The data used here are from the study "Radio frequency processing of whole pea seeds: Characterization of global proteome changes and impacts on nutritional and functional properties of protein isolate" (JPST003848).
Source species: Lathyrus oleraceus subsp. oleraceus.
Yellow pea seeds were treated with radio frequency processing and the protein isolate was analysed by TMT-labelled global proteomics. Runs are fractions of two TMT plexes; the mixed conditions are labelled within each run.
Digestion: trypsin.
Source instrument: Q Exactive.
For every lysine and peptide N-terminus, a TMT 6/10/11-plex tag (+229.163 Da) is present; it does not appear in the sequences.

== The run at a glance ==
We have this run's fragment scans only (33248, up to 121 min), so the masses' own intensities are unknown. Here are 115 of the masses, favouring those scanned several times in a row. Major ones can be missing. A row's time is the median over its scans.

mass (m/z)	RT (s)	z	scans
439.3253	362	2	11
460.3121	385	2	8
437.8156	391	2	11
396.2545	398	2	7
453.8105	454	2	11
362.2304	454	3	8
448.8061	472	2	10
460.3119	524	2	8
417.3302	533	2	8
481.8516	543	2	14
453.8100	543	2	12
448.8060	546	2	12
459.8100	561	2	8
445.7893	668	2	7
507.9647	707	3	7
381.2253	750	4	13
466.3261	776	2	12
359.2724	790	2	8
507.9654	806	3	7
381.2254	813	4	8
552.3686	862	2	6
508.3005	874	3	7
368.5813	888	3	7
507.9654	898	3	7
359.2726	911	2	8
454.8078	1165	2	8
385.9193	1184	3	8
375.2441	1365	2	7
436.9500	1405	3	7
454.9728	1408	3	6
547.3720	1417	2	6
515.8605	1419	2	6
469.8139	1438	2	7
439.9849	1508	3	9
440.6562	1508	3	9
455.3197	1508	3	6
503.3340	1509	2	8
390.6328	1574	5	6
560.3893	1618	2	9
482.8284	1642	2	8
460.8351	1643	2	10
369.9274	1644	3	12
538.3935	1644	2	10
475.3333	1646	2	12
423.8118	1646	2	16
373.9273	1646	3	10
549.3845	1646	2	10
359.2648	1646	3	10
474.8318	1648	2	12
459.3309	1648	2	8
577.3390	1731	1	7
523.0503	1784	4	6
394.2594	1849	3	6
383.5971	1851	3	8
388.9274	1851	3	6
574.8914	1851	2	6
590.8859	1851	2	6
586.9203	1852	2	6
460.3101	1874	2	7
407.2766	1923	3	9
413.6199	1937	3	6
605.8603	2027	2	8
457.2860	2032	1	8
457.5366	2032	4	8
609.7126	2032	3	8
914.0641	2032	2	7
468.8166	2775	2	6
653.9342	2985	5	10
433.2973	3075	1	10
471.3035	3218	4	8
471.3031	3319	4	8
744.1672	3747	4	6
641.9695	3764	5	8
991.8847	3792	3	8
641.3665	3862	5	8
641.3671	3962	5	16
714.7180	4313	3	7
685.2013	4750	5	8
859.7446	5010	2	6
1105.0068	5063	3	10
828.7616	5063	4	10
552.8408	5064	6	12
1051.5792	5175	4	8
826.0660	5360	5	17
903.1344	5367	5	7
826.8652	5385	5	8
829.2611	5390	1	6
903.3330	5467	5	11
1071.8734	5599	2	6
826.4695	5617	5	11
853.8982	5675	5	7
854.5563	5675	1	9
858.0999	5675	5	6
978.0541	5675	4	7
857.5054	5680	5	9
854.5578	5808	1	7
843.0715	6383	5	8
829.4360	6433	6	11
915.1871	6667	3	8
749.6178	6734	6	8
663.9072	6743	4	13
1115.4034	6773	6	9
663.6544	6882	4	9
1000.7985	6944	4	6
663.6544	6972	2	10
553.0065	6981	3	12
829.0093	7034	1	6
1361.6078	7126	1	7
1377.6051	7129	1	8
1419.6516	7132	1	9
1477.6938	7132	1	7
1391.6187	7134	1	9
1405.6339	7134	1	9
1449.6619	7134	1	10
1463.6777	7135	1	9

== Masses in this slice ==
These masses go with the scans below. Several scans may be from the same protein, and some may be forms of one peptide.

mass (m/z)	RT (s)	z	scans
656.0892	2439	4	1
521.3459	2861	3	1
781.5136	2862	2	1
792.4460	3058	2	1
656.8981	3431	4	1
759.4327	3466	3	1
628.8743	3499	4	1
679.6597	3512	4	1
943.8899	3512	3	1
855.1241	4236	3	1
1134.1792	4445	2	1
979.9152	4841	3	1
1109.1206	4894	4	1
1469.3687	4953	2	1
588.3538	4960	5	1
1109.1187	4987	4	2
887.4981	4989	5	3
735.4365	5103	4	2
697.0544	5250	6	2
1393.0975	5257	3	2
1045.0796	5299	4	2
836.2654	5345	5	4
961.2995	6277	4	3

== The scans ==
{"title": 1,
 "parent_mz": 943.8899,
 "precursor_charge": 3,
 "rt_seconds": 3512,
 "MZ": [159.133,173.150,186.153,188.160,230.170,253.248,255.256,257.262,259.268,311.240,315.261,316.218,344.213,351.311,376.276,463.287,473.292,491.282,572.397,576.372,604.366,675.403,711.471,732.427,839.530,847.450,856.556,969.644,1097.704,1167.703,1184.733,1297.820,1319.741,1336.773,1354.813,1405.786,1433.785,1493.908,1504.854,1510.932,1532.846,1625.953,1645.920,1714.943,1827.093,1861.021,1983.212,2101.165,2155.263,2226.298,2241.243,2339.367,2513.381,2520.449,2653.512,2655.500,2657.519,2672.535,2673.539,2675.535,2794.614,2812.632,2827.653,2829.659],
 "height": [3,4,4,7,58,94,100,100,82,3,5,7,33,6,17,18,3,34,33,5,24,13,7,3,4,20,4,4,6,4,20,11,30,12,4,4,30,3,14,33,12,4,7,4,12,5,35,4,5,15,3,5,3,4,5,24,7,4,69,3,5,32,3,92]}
Possible identities: {"NFLAGDKDNVISQIQRPVK": "99%"}
Fragment assignments: 230.170 -> whole tag, 316.218 -> a1, 344.213 -> b1, 376.276 -> y1, 463.287 -> a2, 491.282 -> b2, 572.397 -> y3, 576.372 -> a3, 604.366 -> b3, 675.403 -> b4, 711.471 -> y4-NH3, 732.427 -> b5, 839.530 -> y5-NH3, 847.450 -> b6, 856.556 -> y5, 969.644 -> y6, 1097.704 -> y7, 1167.703 -> y8-NH3, 1184.733 -> y8, 1297.820 -> y9, 1319.741 -> b8, 1405.786 -> a9, 1433.785 -> b9, 1493.908 -> y11-NH3, 1504.854 -> a10, 1510.932 -> y11, 1532.846 -> b10, 1625.953 -> y12, 1645.920 -> b11, 1714.943 -> b12-H2O, 1861.021 -> b13, 1983.212 -> y13, 2155.263 -> y15, 2226.298 -> y16, 2241.243 -> b16-NH3, 2339.367 -> y17, 2829.659 -> precursor

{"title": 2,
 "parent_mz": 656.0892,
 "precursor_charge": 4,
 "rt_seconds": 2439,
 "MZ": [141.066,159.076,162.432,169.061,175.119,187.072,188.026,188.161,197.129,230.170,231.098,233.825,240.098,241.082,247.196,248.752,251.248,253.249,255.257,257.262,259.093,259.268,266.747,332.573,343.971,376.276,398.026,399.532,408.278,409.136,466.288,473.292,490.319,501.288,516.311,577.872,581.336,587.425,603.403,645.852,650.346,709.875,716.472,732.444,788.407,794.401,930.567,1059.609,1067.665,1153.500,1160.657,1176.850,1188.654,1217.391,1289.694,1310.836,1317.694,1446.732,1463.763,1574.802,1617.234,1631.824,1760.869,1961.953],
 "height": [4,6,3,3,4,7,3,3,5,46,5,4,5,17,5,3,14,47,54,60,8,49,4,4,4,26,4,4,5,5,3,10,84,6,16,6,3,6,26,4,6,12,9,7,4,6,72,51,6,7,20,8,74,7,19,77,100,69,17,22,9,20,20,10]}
Possible identities: {"KEVDEEEEQGEEEINK": "99%"}
Fragment assignments: 159.076 -> int GE-CO, 169.061 -> int GE-H2O, 187.072 -> int GE, 230.170 -> whole tag, 231.098 -> int EE-CO, 241.082 -> int EE-H2O, 259.093 -> int EE, 376.276 -> y1, 408.278 -> b3(2+), 473.292 -> y2-NH3, 490.319 -> y2, 587.425 -> b1, 603.403 -> y3, 650.346 -> b7-H2O(2+), 716.472 -> b2, 732.444 -> y4, 930.567 -> b4, 1059.609 -> b5, 1160.657 -> a6, 1188.654 -> b6, 1289.694 -> a7, 1317.694 -> b7, 1446.732 -> b8, 1574.802 -> b9, 1631.824 -> b10, 1760.869 -> b11

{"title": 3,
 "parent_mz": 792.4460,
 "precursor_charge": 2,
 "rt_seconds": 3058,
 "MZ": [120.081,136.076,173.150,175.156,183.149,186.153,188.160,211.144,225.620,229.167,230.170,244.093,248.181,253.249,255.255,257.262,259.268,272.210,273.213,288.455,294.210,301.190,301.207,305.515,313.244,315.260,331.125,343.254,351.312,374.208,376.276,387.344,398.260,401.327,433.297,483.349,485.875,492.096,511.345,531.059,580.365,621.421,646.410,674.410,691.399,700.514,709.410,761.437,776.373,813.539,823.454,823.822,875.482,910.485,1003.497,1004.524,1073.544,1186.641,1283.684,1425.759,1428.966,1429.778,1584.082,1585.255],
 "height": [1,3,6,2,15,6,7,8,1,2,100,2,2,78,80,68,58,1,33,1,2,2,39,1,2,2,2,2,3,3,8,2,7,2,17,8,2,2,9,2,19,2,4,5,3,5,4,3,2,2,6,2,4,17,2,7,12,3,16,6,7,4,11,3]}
Possible identities: {"APIYSNEFGK": "99%"}
Fragment assignments: 120.081 -> immonium F, 136.076 -> immonium Y, 230.170 -> whole tag, 273.213 -> a1, 301.207 -> b1, 331.125 -> int SNE, 374.208 -> int PIY, 376.276 -> y1, 398.260 -> b2, 433.297 -> y2, 483.349 -> a3, 511.345 -> b3, 580.365 -> y3, 646.410 -> a4, 674.410 -> b4, 691.399 -> y4-H2O, 709.410 -> y4, 761.437 -> b5, 823.454 -> y5, 875.482 -> b6, 910.485 -> y6, 1004.524 -> b7, 1073.544 -> y7, 1186.641 -> y8, 1283.684 -> y9

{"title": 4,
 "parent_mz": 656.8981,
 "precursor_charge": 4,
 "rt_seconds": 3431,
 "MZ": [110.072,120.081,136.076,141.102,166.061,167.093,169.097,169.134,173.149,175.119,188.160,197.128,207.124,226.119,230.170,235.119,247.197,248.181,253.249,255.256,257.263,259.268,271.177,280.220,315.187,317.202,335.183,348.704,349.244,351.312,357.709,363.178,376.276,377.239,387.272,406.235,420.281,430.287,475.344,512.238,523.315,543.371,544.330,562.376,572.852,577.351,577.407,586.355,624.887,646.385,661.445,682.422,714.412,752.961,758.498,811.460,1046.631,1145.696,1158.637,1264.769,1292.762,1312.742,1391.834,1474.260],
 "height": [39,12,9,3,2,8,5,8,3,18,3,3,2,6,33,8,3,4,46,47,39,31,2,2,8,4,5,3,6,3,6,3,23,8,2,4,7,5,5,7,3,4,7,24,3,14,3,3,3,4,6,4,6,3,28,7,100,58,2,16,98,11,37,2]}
Possible identities: {"KLSSGDVFVIPAGHPVSVK": "99%"}
Fragment assignments: 110.072 -> immonium H, 120.081 -> immonium F, 141.102 -> int PA-CO, 169.097 -> int PA, 169.134 -> int PV-CO, 197.128 -> int PV, 207.124 -> int HP-CO, 226.119 -> int PAG, 230.170 -> whole tag, 235.119 -> int HP, 363.178 -> int PAGH, 376.276 -> y1, 475.344 -> y2, 562.376 -> y3, 661.445 -> y4, 752.961 -> b10(2+), 758.498 -> y5, 1046.631 -> b6, 1145.696 -> b7, 1264.769 -> a8, 1292.762 -> b8, 1391.834 -> b9

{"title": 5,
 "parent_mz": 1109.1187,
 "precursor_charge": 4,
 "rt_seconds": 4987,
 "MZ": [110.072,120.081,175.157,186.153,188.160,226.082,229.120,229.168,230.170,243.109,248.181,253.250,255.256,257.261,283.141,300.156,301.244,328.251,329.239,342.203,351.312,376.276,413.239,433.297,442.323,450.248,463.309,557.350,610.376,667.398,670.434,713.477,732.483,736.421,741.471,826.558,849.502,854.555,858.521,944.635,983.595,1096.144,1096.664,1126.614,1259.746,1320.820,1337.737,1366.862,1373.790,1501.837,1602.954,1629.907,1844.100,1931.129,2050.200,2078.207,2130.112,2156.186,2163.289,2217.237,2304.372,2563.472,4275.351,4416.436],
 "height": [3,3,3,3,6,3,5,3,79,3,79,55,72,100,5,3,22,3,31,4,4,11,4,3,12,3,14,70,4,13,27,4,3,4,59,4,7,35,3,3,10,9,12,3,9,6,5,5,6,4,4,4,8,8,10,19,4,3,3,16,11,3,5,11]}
Possible identities: {"VLDLAIPVNRPGQLQSFLLSGNKNQQNYLSGFSK": "90%"}
Fragment assignments: 120.081 -> immonium F, 229.120 -> int LD, 230.170 -> whole tag, 243.109 -> int NQ, 283.141 -> int PGQ, 300.156 -> int DLA, 301.244 -> a1, 329.239 -> b1, 342.203 -> int LDL, 376.276 -> y1, 413.239 -> int LDLA, 442.323 -> b2, 463.309 -> y2, 557.350 -> b3, 610.376 -> y3, 667.398 -> y4, 670.434 -> b4, 713.477 -> a5, 736.421 -> y5-H2O, 741.471 -> b5, 826.558 -> a6, 849.502 -> y6-H2O, 854.555 -> b6, 858.521 -> b14(2+), 1096.144 -> b18(2+), 1126.614 -> y8-H2O, 1320.820 -> b10, 1602.954 -> b13, 1844.100 -> b15, 1931.129 -> b16, 2050.200 -> a17, 2078.207 -> b17, 2217.237 -> precursor(2+), 2304.372 -> b19

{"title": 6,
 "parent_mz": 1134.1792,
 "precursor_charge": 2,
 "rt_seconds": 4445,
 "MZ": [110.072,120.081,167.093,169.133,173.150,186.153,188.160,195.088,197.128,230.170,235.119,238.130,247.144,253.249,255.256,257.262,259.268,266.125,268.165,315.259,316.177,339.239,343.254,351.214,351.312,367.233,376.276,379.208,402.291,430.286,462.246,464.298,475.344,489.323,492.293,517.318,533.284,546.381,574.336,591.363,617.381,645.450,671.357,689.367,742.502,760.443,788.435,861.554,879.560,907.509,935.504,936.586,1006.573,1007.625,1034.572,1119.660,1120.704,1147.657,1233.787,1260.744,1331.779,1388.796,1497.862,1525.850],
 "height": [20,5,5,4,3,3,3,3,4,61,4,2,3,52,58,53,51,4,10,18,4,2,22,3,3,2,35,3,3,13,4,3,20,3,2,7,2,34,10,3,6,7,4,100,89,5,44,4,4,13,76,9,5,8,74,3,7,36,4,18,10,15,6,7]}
Possible identities: {"LSSGDVFVILAGHPVAVK": "99%"}
Fragment assignments: 110.072 -> immonium H, 120.081 -> immonium F, 167.093 -> int GH-CO, 169.133 -> int PV-CO, 195.088 -> int GH, 197.128 -> int PV, 230.170 -> whole tag, 235.119 -> int HP, 247.144 -> int VF, 266.125 -> int AGH, 268.165 -> int PVA, 315.259 -> a1, 343.254 -> b1, 367.233 -> int PVAV, 376.276 -> y1, 379.208 -> int LAGH, 402.291 -> a2, 430.286 -> b2, 475.344 -> y2, 489.323 -> a3, 517.318 -> b3, 546.381 -> y3, 574.336 -> b4, 645.450 -> y4, 671.357 -> b5-H2O, 689.367 -> b5, 742.502 -> y5, 760.443 -> a6, 788.435 -> b6, 879.560 -> y6, 907.509 -> a7, 935.504 -> b7, 936.586 -> y7, 1006.573 -> a8, 1007.625 -> y8, 1034.572 -> b8, 1119.660 -> a9, 1120.704 -> y9, 1147.657 -> b9, 1233.787 -> y10, 1260.744 -> b10, 1331.779 -> b11, 1388.796 -> b12, 1497.862 -> a13, 1525.850 -> b13

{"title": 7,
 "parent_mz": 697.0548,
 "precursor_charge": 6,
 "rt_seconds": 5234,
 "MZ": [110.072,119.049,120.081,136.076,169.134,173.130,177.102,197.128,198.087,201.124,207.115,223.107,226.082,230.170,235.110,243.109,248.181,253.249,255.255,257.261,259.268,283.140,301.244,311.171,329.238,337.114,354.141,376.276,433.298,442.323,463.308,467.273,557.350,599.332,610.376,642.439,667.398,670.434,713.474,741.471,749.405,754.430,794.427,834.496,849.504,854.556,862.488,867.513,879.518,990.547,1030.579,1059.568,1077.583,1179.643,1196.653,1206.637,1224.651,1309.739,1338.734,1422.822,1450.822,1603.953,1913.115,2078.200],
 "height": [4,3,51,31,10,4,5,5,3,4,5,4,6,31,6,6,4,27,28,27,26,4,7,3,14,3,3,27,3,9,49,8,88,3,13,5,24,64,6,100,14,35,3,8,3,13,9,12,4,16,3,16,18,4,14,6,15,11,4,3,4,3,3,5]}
Possible identities: {"VLDLAIPVNRPGQLQSFLLSGNQNQQSYLSGFSK": "90%"}
Fragment assignments: 120.081 -> immonium F, 136.076 -> immonium Y, 169.134 -> int PV-CO, 173.130 -> int LS-CO, 197.128 -> int PV, 201.124 -> int LS, 207.115 -> int SF-CO, 230.170 -> whole tag, 235.110 -> int SF, 243.109 -> int NQ, 283.140 -> int PGQ, 301.244 -> a1, 311.171 -> int PVN, 329.238 -> b1, 376.276 -> y1, 442.323 -> b2, 463.308 -> y2, 467.273 -> int PVNR, 557.350 -> b3, 610.376 -> y3, 642.439 -> a4, 667.398 -> y4, 670.434 -> b4, 713.474 -> a5, 741.471 -> b5, 754.430 -> y5, 849.504 -> y6-H2O, 854.556 -> b6, 867.513 -> y6, 1030.579 -> y7, 1913.115 -> b16-H2O, 2078.200 -> b17

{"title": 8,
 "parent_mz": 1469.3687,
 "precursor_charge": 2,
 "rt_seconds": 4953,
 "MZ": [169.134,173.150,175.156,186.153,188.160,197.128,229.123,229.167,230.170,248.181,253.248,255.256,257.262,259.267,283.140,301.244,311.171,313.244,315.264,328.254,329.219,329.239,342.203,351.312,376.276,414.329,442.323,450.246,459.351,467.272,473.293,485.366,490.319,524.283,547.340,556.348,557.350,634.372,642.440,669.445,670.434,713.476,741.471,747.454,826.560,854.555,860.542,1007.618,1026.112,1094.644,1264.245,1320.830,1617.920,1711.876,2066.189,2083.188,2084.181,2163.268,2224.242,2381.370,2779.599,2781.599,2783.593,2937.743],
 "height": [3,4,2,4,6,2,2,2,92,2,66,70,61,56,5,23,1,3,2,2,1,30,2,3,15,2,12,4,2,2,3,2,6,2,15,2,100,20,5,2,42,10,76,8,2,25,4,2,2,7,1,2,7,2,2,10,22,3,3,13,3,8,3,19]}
Compared with scan 5, the neutral mass is about 1495.72 Da lighter. Recurring here: that scan's b1, b2, b3, b4, b5, b6, b10 and y1.
Possible identities: {"VLDLAIPVNRPGQLQSFLLSGNK": "99%"}
Fragment assignments: 169.134 -> int PV-CO, 197.128 -> int PV, 230.170 -> whole tag, 283.140 -> int PGQ, 301.244 -> a1, 311.171 -> int PVN, 329.239 -> b1, 342.203 -> int LDL, 376.276 -> y1, 414.329 -> a2, 442.323 -> b2, 467.272 -> int PVNR, 473.293 -> y2-NH3, 490.319 -> y2, 524.283 -> int PGQLQ, 547.340 -> y3, 557.350 -> b3, 634.372 -> y4, 642.440 -> a4, 670.434 -> b4, 713.476 -> a5, 741.471 -> b5, 747.454 -> y5, 826.560 -> a6, 854.555 -> b6, 860.542 -> y6, 1007.618 -> y7, 1094.644 -> y8, 1320.830 -> b10, 1617.920 -> y13, 2066.189 -> y17-H2O, 2084.181 -> y17, 2381.370 -> y20, 2937.743 -> precursor

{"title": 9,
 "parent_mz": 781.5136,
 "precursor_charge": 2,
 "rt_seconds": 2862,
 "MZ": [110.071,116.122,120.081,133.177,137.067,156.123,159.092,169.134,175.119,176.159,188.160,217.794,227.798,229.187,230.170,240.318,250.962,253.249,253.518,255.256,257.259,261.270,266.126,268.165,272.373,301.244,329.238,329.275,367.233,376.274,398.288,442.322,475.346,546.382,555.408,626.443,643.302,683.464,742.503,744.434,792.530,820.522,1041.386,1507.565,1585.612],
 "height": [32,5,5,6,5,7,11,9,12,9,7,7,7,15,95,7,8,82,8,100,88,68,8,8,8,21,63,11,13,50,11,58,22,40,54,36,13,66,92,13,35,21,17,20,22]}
Against scan 6, this peptide measures about 705.33 Da lighter. The peaks in common include scan 6's y1, y2, y3 and y5. Moved by the same mass: scan 6's b8 to 329.238 (b1 here), b9 to 442.322 (b2 here), b10 to 555.408 (b3 here), b11 to 626.443 (b4 here), b12 to 683.464 (b5 here).
Possible identities: {"VILAGHPVAVK": "99%"}
Fragment assignments: 110.071 -> immonium H, 230.170 -> whole tag, 266.126 -> int AGH, 268.165 -> int PVA, 301.244 -> a1, 329.238 -> b1, 367.233 -> int PVAV, 376.274 -> y1, 442.322 -> b2, 475.346 -> y2, 546.382 -> y3, 555.408 -> b3, 626.443 -> b4, 683.464 -> b5, 742.503 -> y5, 792.530 -> a6, 820.522 -> b6

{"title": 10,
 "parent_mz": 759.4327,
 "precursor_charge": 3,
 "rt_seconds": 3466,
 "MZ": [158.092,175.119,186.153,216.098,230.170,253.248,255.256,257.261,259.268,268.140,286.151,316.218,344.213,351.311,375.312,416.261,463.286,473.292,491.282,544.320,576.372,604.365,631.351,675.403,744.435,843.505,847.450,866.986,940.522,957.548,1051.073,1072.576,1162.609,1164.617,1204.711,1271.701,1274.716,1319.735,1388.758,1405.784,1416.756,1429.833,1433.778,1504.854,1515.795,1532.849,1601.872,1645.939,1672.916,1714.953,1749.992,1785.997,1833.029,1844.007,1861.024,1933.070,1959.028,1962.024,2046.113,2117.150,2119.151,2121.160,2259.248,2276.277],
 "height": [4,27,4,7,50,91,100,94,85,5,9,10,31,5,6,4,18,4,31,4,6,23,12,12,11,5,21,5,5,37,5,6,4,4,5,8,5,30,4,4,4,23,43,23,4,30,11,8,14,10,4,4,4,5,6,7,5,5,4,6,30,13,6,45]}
Against scan 1, this peptide measures about 553.37 Da lighter. The peaks in common include that scan's b3, b4, b6, b8, b9, b10, b11 and b13. Moved by the same mass: scan 1's y6 to 416.261 (y3 here), y7 to 544.320 (y4 here), y8 to 631.351 (y5 here), y9 to 744.435 (y6 here), y11 to 957.548 (y8 here).
Possible identities: {"NFLAGDKDNVISQIQR": "99%"}
Fragment assignments: 158.092 -> y1-NH3, 175.119 -> y1, 216.098 -> int SQ, 230.170 -> whole tag, 286.151 -> y2-NH3, 316.218 -> a1, 344.213 -> b1, 416.261 -> y3, 463.286 -> a2, 473.292 -> int DK, 491.282 -> b2, 544.320 -> y4, 576.372 -> a3, 604.365 -> b3, 631.351 -> y5, 675.403 -> b4, 744.435 -> y6, 843.505 -> y7, 847.450 -> b6, 866.986 -> b12(2+), 940.522 -> y8-NH3, 957.548 -> y8, 1072.576 -> y9, 1204.711 -> b7, 1319.735 -> b8, 1405.784 -> a9, 1416.756 -> b9-NH3, 1429.833 -> y10, 1433.778 -> b9, 1504.854 -> a10, 1532.849 -> b10, 1601.872 -> y12, 1645.939 -> b11, 1672.916 -> y13, 1714.953 -> b12-H2O, 1785.997 -> y14, 1833.029 -> a13, 1844.007 -> b13-NH3, 1861.024 -> b13, 1933.070 -> y15, 2276.277 -> precursor

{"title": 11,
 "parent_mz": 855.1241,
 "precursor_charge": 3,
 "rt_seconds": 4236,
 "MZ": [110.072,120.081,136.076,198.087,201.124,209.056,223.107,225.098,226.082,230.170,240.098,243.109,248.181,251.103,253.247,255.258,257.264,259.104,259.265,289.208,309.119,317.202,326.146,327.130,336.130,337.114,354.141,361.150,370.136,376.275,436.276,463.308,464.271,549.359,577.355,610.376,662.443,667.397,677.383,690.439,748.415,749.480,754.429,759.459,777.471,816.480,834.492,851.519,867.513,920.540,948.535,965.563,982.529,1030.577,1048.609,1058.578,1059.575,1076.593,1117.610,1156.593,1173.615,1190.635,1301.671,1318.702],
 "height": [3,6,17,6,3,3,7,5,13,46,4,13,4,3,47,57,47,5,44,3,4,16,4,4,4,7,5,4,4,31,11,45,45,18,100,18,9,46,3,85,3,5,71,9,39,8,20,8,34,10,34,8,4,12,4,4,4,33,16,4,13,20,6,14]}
Against scan 7, the neutral mass is about 1613.93 Da lighter. Recurring here: that scan's y1, y2, y3, y4, y5, y6 and y7. Shifted by that mass: that scan's b17 to 464.271 (b2 here).
Possible identities: {"SFLLSGNQNQQSYLSGFSK": "99%"}
Fragment assignments: 120.081 -> immonium F, 136.076 -> immonium Y, 201.124 -> int LS, 223.107 -> int SY-CO, 230.170 -> whole tag, 243.109 -> int NQ, 251.103 -> int SY, 259.104 -> int SGN, 289.208 -> a1, 317.202 -> b1, 376.275 -> y1, 436.276 -> a2, 463.308 -> y2, 464.271 -> b2, 549.359 -> a3, 577.355 -> b3, 610.376 -> y3, 662.443 -> a4, 667.397 -> y4, 690.439 -> b4, 749.480 -> a5, 754.429 -> y5, 759.459 -> b5-H2O, 777.471 -> b5, 816.480 -> b6-H2O, 834.492 -> b6, 867.513 -> y6, 920.540 -> a7, 948.535 -> b7, 1030.577 -> y7, 1058.578 -> b8-H2O, 1059.575 -> b8-NH3, 1076.593 -> b8, 1117.610 -> y8, 1173.615 -> b9-NH3, 1190.635 -> b9, 1301.671 -> b10-NH3, 1318.702 -> b10

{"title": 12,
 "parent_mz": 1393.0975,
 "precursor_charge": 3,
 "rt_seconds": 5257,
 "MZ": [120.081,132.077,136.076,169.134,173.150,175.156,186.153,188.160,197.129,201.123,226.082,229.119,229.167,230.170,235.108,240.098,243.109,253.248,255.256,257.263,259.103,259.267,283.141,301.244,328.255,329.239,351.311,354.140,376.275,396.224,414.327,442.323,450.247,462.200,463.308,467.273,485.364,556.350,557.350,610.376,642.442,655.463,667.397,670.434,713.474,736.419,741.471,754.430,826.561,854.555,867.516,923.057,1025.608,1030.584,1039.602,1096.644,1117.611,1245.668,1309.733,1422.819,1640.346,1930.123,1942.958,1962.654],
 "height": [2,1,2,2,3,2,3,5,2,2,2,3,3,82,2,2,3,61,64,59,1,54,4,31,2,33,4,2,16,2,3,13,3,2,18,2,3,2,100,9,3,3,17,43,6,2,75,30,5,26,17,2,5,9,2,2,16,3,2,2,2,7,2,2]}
Same neutral mass as scan 7, at another charge and at about the same time. Recurring here: scan 7's b6, y1, y2, y3, y4, y5, y6 and y7.
Possible identities: {"VLDLAIPVNRPGQLQSFLLSGNQNQQSYLSGFSK": "90%"}
Fragment assignments: 120.081 -> immonium F, 136.076 -> immonium Y, 169.134 -> int PV-CO, 197.129 -> int PV, 201.123 -> int LS, 229.119 -> int LD, 230.170 -> whole tag, 235.108 -> int SF, 243.109 -> int NQ, 259.103 -> int SGN, 283.141 -> int PGQ, 301.244 -> a1, 329.239 -> b1, 376.275 -> y1, 396.224 -> int PGQL, 414.327 -> a2, 442.323 -> b2, 463.308 -> y2, 467.273 -> int PVNR, 557.350 -> b3, 610.376 -> y3, 642.442 -> a4, 667.397 -> y4, 670.434 -> b4, 713.474 -> a5, 736.419 -> y5-H2O, 741.471 -> b5, 754.430 -> y5, 826.561 -> a6, 854.555 -> b6, 867.516 -> y6, 1030.584 -> y7, 1039.602 -> b17(2+), 1117.611 -> y8, 1245.668 -> y9

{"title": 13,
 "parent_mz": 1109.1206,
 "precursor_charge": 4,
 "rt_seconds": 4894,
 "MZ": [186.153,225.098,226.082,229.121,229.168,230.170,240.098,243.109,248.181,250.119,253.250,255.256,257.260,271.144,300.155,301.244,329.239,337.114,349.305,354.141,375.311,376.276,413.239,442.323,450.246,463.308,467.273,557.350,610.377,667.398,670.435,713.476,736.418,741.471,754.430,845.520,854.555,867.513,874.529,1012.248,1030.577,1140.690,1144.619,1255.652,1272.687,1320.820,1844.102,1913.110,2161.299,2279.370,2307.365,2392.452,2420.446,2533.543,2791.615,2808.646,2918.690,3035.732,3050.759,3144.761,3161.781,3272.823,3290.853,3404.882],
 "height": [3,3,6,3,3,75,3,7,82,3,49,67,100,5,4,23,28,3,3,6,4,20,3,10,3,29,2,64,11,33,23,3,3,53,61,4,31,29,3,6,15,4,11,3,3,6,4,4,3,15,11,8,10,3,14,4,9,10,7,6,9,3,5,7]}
The same precursor as scan 5, but 2 min earlier. Shared peaks include that scan's b5, b6, b10, b15, y1, y2, y3 and y4.
Possible identities: {"VLDLAIPVNRPGQLQSFLLSGNKNQQNYLSGFSK": "90%"}
Fragment assignments: 230.170 -> whole tag, 243.109 -> int NQ, 300.155 -> int DLA, 301.244 -> a1, 329.239 -> b1, 376.276 -> y1, 413.239 -> int LDLA, 442.323 -> b2, 463.308 -> y2, 467.273 -> int PVNR, 557.350 -> b3, 610.377 -> y3, 667.398 -> y4, 670.435 -> b4, 713.476 -> a5, 736.418 -> y5-H2O, 741.471 -> b5, 754.430 -> y5, 854.555 -> b6, 867.513 -> y6, 1030.577 -> y7, 1144.619 -> y8, 1255.652 -> y9-NH3, 1272.687 -> y9, 1320.820 -> b10, 1844.102 -> b15, 1913.110 -> b16-H2O

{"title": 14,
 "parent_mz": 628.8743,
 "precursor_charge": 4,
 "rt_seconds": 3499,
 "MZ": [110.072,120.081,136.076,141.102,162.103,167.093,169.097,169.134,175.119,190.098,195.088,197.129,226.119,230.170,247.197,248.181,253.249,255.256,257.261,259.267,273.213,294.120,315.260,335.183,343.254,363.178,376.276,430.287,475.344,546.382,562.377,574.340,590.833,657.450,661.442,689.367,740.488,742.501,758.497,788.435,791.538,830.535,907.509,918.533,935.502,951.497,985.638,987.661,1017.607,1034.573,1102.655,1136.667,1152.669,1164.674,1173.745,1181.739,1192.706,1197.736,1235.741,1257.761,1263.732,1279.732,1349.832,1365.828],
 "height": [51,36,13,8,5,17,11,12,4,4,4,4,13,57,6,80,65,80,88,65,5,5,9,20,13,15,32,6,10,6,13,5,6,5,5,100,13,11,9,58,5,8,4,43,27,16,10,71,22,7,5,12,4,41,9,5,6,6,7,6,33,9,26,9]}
Relative to scan 6, this peptide measures about 245.12 Da heavier. Shared peaks include that scan's b1, b2, b4, b5, b6, b7 and b8.
Possible identities: {"LSSGDVFVILAGHPVAVKASS": "65%", "anything else": "35%"}
Fragment assignments: 110.072 -> immonium H, 120.081 -> immonium F, 230.170 -> whole tag, 315.260 -> a1, 343.254 -> b1, 363.178 -> int AGHP, 430.287 -> b2, 574.340 -> b4, 689.367 -> b5, 788.435 -> b6, 907.509 -> a7, 935.502 -> b7, 1034.573 -> b8

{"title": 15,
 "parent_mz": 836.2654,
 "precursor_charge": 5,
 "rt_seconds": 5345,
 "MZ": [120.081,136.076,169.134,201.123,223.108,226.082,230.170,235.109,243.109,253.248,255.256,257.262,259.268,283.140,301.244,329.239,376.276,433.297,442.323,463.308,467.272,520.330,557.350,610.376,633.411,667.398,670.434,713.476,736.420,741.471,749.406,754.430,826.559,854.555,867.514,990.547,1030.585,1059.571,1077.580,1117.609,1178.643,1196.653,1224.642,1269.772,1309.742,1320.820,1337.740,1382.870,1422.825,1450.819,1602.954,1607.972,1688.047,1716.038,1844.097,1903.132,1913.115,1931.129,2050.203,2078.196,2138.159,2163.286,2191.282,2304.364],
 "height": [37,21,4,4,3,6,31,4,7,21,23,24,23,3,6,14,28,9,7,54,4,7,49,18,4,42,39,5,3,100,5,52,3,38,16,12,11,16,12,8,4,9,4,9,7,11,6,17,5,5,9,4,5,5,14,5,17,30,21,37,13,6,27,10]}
The same neutral mass as scan 7, in a different charge state, but 2 min later. Shared peaks include that scan's b17, y1, y2, y3, y4, y5, y6 and y7.
Possible identities: {"VLDLAIPVNRPGQLQSFLLSGNQNQQSYLSGFSK": "99%"}
Fragment assignments: 120.081 -> immonium F, 136.076 -> immonium Y, 201.123 -> int LS, 230.170 -> whole tag, 235.109 -> int SF, 243.109 -> int NQ, 283.140 -> int PGQ, 301.244 -> a1, 329.239 -> b1, 376.276 -> y1, 442.323 -> b2, 463.308 -> y2, 467.272 -> int PVNR, 557.350 -> b3, 610.376 -> y3, 667.398 -> y4, 670.434 -> b4, 713.476 -> a5, 736.420 -> y5-H2O, 741.471 -> b5, 754.430 -> y5, 826.559 -> a6, 854.555 -> b6, 867.514 -> y6, 1030.585 -> y7, 1117.609 -> y8, 1320.820 -> b10, 1602.954 -> b13, 1688.047 -> a14, 1716.038 -> b14, 1844.097 -> b15, 1903.132 -> a16, 1913.115 -> b16-H2O, 1931.129 -> b16, 2050.203 -> a17, 2078.196 -> b17, 2163.286 -> a18, 2191.282 -> b18, 2304.364 -> b19

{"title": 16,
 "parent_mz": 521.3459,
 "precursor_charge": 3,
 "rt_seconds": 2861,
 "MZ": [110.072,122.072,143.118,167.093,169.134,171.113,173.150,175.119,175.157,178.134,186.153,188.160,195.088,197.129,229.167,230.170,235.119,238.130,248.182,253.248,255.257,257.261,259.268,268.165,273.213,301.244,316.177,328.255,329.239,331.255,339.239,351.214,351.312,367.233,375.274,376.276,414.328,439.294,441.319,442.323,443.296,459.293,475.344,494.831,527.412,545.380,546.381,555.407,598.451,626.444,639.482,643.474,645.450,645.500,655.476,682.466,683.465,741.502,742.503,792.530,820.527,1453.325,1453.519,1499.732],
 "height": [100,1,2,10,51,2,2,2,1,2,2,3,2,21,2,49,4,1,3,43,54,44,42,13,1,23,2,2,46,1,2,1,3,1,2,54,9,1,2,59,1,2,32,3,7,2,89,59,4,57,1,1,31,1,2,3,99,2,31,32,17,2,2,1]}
Same neutral mass as scan 9, in a different charge state and at about the same time. The peaks in common include that scan's b3, b4, b5, b6, y1, y2, y3 and y5.
Possible identities: {"VILAGHPVAVK": "99%"}
Fragment assignments: 110.072 -> immonium H, 143.118 -> int VA-CO, 167.093 -> int GH-CO, 169.134 -> int PV-CO, 171.113 -> int VA, 195.088 -> int GH, 197.129 -> int PV, 230.170 -> whole tag, 235.119 -> int HP, 268.165 -> int PVA, 301.244 -> a1, 329.239 -> b1, 367.233 -> int PVAV, 376.276 -> y1, 414.328 -> a2, 442.323 -> b2, 459.293 -> b7(2+), 475.344 -> y2, 527.412 -> a3, 546.381 -> y3, 555.407 -> b3, 598.451 -> a4, 626.444 -> b4, 645.450 -> y4, 683.465 -> b5, 742.503 -> y5, 792.530 -> a6, 820.527 -> b6

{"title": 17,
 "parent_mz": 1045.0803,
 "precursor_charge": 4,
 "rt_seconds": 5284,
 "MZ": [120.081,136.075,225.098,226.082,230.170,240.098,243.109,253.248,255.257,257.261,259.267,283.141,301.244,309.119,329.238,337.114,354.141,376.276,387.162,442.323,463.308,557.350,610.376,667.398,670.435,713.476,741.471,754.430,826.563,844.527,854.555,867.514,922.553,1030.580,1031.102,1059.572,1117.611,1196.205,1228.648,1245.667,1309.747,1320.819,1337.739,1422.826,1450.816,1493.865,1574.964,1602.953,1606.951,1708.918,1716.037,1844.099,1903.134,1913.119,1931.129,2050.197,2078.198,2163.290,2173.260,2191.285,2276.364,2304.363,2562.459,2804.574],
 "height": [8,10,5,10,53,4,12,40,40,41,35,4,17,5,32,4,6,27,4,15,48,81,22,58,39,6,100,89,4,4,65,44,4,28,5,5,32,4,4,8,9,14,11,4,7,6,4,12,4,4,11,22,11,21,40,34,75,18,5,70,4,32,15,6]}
The same neutral mass as scan 15, at another charge. Recurring here: scan 15's y1, y2, y3, y4, y5, y6, y7 and y8.
Possible identities: {"VLDLAIPVNRPGQLQSFLLSGNQNQQSYLSGFSK": "99%"}
Fragment assignments: 120.081 -> immonium F, 136.075 -> immonium Y, 230.170 -> whole tag, 243.109 -> int NQ, 283.141 -> int PGQ, 301.244 -> a1, 329.238 -> b1, 376.276 -> y1, 387.162 -> int SGNQ, 442.323 -> b2, 463.308 -> y2, 557.350 -> b3, 610.376 -> y3, 667.398 -> y4, 670.435 -> b4, 713.476 -> a5, 741.471 -> b5, 754.430 -> y5, 826.563 -> a6, 854.555 -> b6, 867.514 -> y6, 922.553 -> b15(2+), 1030.580 -> y7, 1117.611 -> y8, 1196.205 -> b20(2+), 1228.648 -> y9-NH3, 1245.667 -> y9, 1320.819 -> b10, 1574.964 -> a13, 1602.953 -> b13, 1716.037 -> b14, 1844.099 -> b15, 1903.134 -> a16, 1913.119 -> b16-H2O, 1931.129 -> b16, 2050.197 -> a17, 2078.198 -> b17, 2163.290 -> a18, 2173.260 -> b18-H2O, 2191.285 -> b18, 2276.364 -> a19, 2304.363 -> b19, 2562.459 -> b22, 2804.574 -> b24

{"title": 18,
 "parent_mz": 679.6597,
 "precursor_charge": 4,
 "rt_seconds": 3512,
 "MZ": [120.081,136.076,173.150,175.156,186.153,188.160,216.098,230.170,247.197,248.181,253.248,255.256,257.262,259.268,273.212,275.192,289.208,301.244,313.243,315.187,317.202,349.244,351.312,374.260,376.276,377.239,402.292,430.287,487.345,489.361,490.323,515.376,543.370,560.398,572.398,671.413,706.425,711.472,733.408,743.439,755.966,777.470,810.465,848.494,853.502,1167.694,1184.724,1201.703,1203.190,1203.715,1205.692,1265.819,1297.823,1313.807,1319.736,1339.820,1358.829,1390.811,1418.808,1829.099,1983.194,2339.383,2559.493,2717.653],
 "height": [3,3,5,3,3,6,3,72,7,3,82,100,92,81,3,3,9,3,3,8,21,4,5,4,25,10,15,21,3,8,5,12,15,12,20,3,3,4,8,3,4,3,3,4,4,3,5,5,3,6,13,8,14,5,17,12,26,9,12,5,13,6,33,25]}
Relative to scan 1, the neutral mass is about 114.04 Da lighter. Recurring here: scan 1's y1, y3, y8, y9, y13 and y17. Moved by the same mass: that scan's b2 to 377.239 (b1 here), b3 to 490.323 (b2 here), b6 to 733.408 (b5 here), b8 to 1205.692 (b7 here), b9 to 1319.736 (b8 here).
Possible identities: {"FLAGDKDNVISQIQRPVK": "99%"}
Fragment assignments: 120.081 -> immonium F, 230.170 -> whole tag, 349.244 -> a1, 376.276 -> y1, 377.239 -> b1, 490.323 -> b2, 572.398 -> y3, 711.472 -> y4-NH3, 733.408 -> b5, 755.966 -> y11(2+), 1167.694 -> y8-NH3, 1184.724 -> y8, 1205.692 -> b7, 1297.823 -> y9, 1319.736 -> b8, 1390.811 -> a9, 1418.808 -> b9, 1983.194 -> y13, 2339.383 -> y17

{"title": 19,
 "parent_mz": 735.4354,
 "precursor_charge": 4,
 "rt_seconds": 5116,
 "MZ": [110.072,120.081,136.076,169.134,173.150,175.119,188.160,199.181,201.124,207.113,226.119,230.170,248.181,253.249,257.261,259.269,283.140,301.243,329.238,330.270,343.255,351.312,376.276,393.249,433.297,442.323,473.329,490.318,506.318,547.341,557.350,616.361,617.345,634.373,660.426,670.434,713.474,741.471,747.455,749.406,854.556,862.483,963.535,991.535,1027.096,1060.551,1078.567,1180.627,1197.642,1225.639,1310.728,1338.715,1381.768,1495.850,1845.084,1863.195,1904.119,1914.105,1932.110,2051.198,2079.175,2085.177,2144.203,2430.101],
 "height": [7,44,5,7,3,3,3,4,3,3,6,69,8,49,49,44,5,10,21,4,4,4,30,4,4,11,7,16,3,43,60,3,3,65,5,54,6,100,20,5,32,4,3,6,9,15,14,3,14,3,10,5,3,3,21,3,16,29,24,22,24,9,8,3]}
Compared with scan 8, the neutral mass is about 0.99 Da heavier. Recurring here: scan 8's b4, b5, b6, y1, y2, y3, y4 and y5. Moved by the same mass: that scan's y17 to 2085.177.
Possible identities: {"VLDLAIPVN[+0.9840]RPGQLQSFLLSGNK": "50%", "VLDLAIPVNRPGQLQ[+0.9840]SFLLSGNK": "30%", "VLDLAIPVNRPGQ[+0.9840]LQSFLLSGNK": "10%"}
The site of the modification is ambiguous.
Fragment assignments, taking the likeliest candidate: 120.081 -> immonium F, 201.124 -> int LS, 230.170 -> whole tag, 283.140 -> int PGQ, 301.243 -> a1, 329.238 -> b1, 376.276 -> y1, 442.323 -> b2, 490.318 -> y2, 547.341 -> y3, 557.350 -> b3, 616.361 -> y4-H2O, 617.345 -> y4-NH3, 634.373 -> y4, 670.434 -> b4, 713.474 -> a5, 741.471 -> b5, 747.455 -> y5, 854.556 -> b6, 1845.084 -> b15, 1904.119 -> a16, 1914.105 -> b16-H2O, 1932.110 -> b16, 2051.198 -> a17, 2079.175 -> b17, 2085.177 -> y17

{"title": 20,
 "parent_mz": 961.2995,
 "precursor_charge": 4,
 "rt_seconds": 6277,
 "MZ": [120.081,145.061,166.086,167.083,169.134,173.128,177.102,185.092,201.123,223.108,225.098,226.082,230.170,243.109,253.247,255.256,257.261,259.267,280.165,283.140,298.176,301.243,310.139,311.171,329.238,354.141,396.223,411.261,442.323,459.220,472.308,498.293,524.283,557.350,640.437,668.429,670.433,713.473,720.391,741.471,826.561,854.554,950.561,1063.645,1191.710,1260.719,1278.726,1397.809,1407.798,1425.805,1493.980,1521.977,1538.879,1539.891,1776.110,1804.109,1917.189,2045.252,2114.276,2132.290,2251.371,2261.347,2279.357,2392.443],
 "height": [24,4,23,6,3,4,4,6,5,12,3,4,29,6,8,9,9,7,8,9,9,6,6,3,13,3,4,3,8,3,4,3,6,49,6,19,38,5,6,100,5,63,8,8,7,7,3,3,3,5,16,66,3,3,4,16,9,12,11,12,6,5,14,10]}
Compared with scan 5, the neutral mass is about 591.28 Da lighter. Shared peaks include scan 5's b1, b2, b3, b4, b5 and b6.
Possible identities: {"VLDLAIPVNRPGQLQSFLLSGNKNQQNYLSG": "60%", "anything else": "40%"}
Fragment assignments: 120.081 -> immonium F, 145.061 -> y2-H2O, 230.170 -> whole tag, 283.140 -> int PGQ, 301.243 -> a1, 311.171 -> int PVN, 329.238 -> b1, 396.223 -> int PGQL, 442.323 -> b2, 524.283 -> int PGQLQ, 557.350 -> b3, 670.433 -> b4, 713.473 -> a5, 741.471 -> b5, 826.561 -> a6, 854.554 -> b6

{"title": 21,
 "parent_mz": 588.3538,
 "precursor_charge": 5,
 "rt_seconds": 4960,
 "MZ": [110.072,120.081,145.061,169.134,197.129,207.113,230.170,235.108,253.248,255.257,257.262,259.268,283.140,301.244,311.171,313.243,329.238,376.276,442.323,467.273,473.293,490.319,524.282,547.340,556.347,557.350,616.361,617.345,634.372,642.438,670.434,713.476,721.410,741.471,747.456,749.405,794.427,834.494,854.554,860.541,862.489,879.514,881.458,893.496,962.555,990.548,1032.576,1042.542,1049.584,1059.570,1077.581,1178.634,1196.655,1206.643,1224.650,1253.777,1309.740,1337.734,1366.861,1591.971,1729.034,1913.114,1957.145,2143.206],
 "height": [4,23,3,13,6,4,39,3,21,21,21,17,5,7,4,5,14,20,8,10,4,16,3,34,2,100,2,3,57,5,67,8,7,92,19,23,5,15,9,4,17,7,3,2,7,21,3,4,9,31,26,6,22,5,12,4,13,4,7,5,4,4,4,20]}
Same neutral mass as scan 8, in a different charge state and at about the same time. The peaks in common include that scan's b5, b6, y1, y2, y3, y4, y5 and y6.
Possible identities: {"VLDLAIPVNRPGQLQSFLLSGNK": "99%"}
Fragment assignments: 120.081 -> immonium F, 145.061 -> int SG, 169.134 -> int PV-CO, 197.129 -> int PV, 207.113 -> int SF-CO, 230.170 -> whole tag, 235.108 -> int SF, 283.140 -> int PGQ, 301.244 -> a1, 311.171 -> int PVN, 329.238 -> b1, 376.276 -> y1, 442.323 -> b2, 467.273 -> int PVNR, 473.293 -> y2-NH3, 490.319 -> y2, 524.282 -> int PGQLQ, 547.340 -> y3, 557.350 -> b3, 616.361 -> y4-H2O, 617.345 -> y4-NH3, 634.372 -> y4, 642.438 -> a4, 670.434 -> b4, 713.476 -> a5, 741.471 -> b5, 747.456 -> y5, 854.554 -> b6, 860.541 -> y6, 1913.114 -> b16-H2O

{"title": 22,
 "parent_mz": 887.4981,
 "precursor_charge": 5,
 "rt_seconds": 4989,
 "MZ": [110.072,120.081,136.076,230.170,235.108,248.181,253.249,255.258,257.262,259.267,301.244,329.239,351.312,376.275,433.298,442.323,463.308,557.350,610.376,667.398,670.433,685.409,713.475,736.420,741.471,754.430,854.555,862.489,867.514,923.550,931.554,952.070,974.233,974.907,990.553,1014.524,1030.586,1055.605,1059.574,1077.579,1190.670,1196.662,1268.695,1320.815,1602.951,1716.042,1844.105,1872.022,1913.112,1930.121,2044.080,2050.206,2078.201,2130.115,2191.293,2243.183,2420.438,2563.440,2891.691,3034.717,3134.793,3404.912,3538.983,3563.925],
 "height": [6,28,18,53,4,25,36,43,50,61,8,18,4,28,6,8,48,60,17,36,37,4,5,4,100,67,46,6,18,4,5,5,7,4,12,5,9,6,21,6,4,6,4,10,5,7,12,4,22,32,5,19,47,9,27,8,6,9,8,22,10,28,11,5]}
The same neutral mass as scan 13, in a different charge state, but 2 min later. Shared peaks include scan 13's b15, y1, y2, y3, y4, y5, y6 and y7.
Possible identities: {"VLDLAIPVNRPGQLQSFLLSGNKNQQNYLSGFSK": "90%"}
Fragment assignments: 120.081 -> immonium F, 136.076 -> immonium Y, 230.170 -> whole tag, 235.108 -> int SF, 301.244 -> a1, 329.239 -> b1, 376.275 -> y1, 442.323 -> b2, 463.308 -> y2, 557.350 -> b3, 610.376 -> y3, 667.398 -> y4, 670.433 -> b4, 713.475 -> a5, 736.420 -> y5-H2O, 741.471 -> b5, 754.430 -> y5, 854.555 -> b6, 867.514 -> y6, 1030.586 -> y7, 1320.815 -> b10, 1602.951 -> b13, 1716.042 -> b14, 1844.105 -> b15, 1913.112 -> b16-H2O, 2050.206 -> a17, 2078.201 -> b17, 2191.293 -> b18

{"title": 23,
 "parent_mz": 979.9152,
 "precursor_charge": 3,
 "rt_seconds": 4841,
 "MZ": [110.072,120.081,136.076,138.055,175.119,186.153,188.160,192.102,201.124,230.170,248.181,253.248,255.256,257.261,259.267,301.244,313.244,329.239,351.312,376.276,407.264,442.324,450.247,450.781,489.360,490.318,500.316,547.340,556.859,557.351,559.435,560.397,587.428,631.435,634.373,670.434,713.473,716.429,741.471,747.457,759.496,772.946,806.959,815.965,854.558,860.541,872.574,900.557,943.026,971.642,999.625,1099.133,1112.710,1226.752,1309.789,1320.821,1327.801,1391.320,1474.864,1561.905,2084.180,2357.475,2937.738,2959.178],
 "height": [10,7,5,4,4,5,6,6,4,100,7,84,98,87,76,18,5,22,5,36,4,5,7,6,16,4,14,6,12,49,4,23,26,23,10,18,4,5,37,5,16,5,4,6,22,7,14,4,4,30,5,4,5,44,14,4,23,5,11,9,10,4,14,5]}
Same neutral mass as scan 8, at another charge, but 2 min earlier. Shared peaks include scan 8's b10, y1, y2, y3, y4, y5, y6 and y17.
Possible identities: {"VLDLAIPVNRPGQLQSFLLSGNK": "99%"}
Fragment assignments: 120.081 -> immonium F, 230.170 -> whole tag, 301.244 -> a1, 329.239 -> b1, 376.276 -> y1, 442.324 -> b2, 490.318 -> y2, 547.340 -> y3, 557.351 -> b3, 634.373 -> y4, 670.434 -> b4, 713.473 -> a5, 741.471 -> b5, 747.457 -> y5, 854.558 -> b6, 860.541 -> y6, 1099.133 -> y18(2+), 1320.821 -> b10, 2084.180 -> y17, 2937.738 -> precursor

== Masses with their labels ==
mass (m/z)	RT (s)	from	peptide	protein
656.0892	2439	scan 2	KEVDEEEEQGEEEINK	a variant or close relative of Vicilin (P13918)
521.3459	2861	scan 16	VILAGHPVAVK	a variant or close relative of Vicilin (P13918)
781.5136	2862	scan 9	VILAGHPVAVK	a variant or close relative of Vicilin (P13918)
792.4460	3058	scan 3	APIYSNEFGK	a variant or close relative of Vicilin (P13918)
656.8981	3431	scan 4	KLSSGDVFVIPAGHPVSVK	a variant or close relative of Vicilin (P13918)
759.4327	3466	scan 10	NFLAGDKDNVISQIQR	a variant or close relative of Vicilin (P13918)
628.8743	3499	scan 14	LSSGDVFVILAGHPVAVKASS (uncertain)	a variant or close relative of Vicilin (P13918), if the peptide is right
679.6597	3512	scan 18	FLAGDKDNVISQIQRPVK	a variant or close relative of Vicilin (P13918)
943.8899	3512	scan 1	NFLAGDKDNVISQIQRPVK	a variant or close relative of Vicilin (P13918)
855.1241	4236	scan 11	SFLLSGNQNQQSYLSGFSK	a variant or close relative of Vicilin (P13918)
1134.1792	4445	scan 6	LSSGDVFVILAGHPVAVK	a variant or close relative of Vicilin (P13918)
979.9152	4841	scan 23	VLDLAIPVNRPGQLQSFLLSGNK	a variant or close relative of Vicilin (P13918)
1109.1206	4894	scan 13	VLDLAIPVNRPGQLQSFLLSGNKNQQNYLSGFSK	a variant or close relative of Vicilin (P13918)
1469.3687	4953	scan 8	VLDLAIPVNRPGQLQSFLLSGNK	a variant or close relative of Vicilin (P13918)
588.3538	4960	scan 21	VLDLAIPVNRPGQLQSFLLSGNK	a variant or close relative of Vicilin (P13918)
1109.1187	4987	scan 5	VLDLAIPVNRPGQLQSFLLSGNKNQQNYLSGFSK	a variant or close relative of Vicilin (P13918)
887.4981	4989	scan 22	VLDLAIPVNRPGQLQSFLLSGNKNQQNYLSGFSK	a variant or close relative of Vicilin (P13918)
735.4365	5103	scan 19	VLDLAIPVN[+0.9840]RPGQLQSFLLSGNK (site uncertain)	a variant or close relative of Vicilin (P13918)
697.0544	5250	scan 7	VLDLAIPVNRPGQLQSFLLSGNQNQQSYLSGFSK	a variant or close relative of Vicilin (P13918)
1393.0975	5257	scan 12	VLDLAIPVNRPGQLQSFLLSGNQNQQSYLSGFSK	a variant or close relative of Vicilin (P13918)
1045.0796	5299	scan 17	VLDLAIPVNRPGQLQSFLLSGNQNQQSYLSGFSK	a variant or close relative of Vicilin (P13918)
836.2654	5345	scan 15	VLDLAIPVNRPGQLQSFLLSGNQNQQSYLSGFSK	a variant or close relative of Vicilin (P13918)
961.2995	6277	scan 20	VLDLAIPVNRPGQLQSFLLSGNKNQQNYLSG (uncertain)	a variant or close relative of Vicilin (P13918), if the peptide is right

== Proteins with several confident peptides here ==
- Scans 1, 2, 3, 4, 5, 6, 7, 8, 9, 10, 11, 12, 13, 15, 16, 17, 18, 19, 21, 22 and 23: 12 peptides of Vicilin (P13918) or of its close relatives. Scans 14 and 20 may belong here too.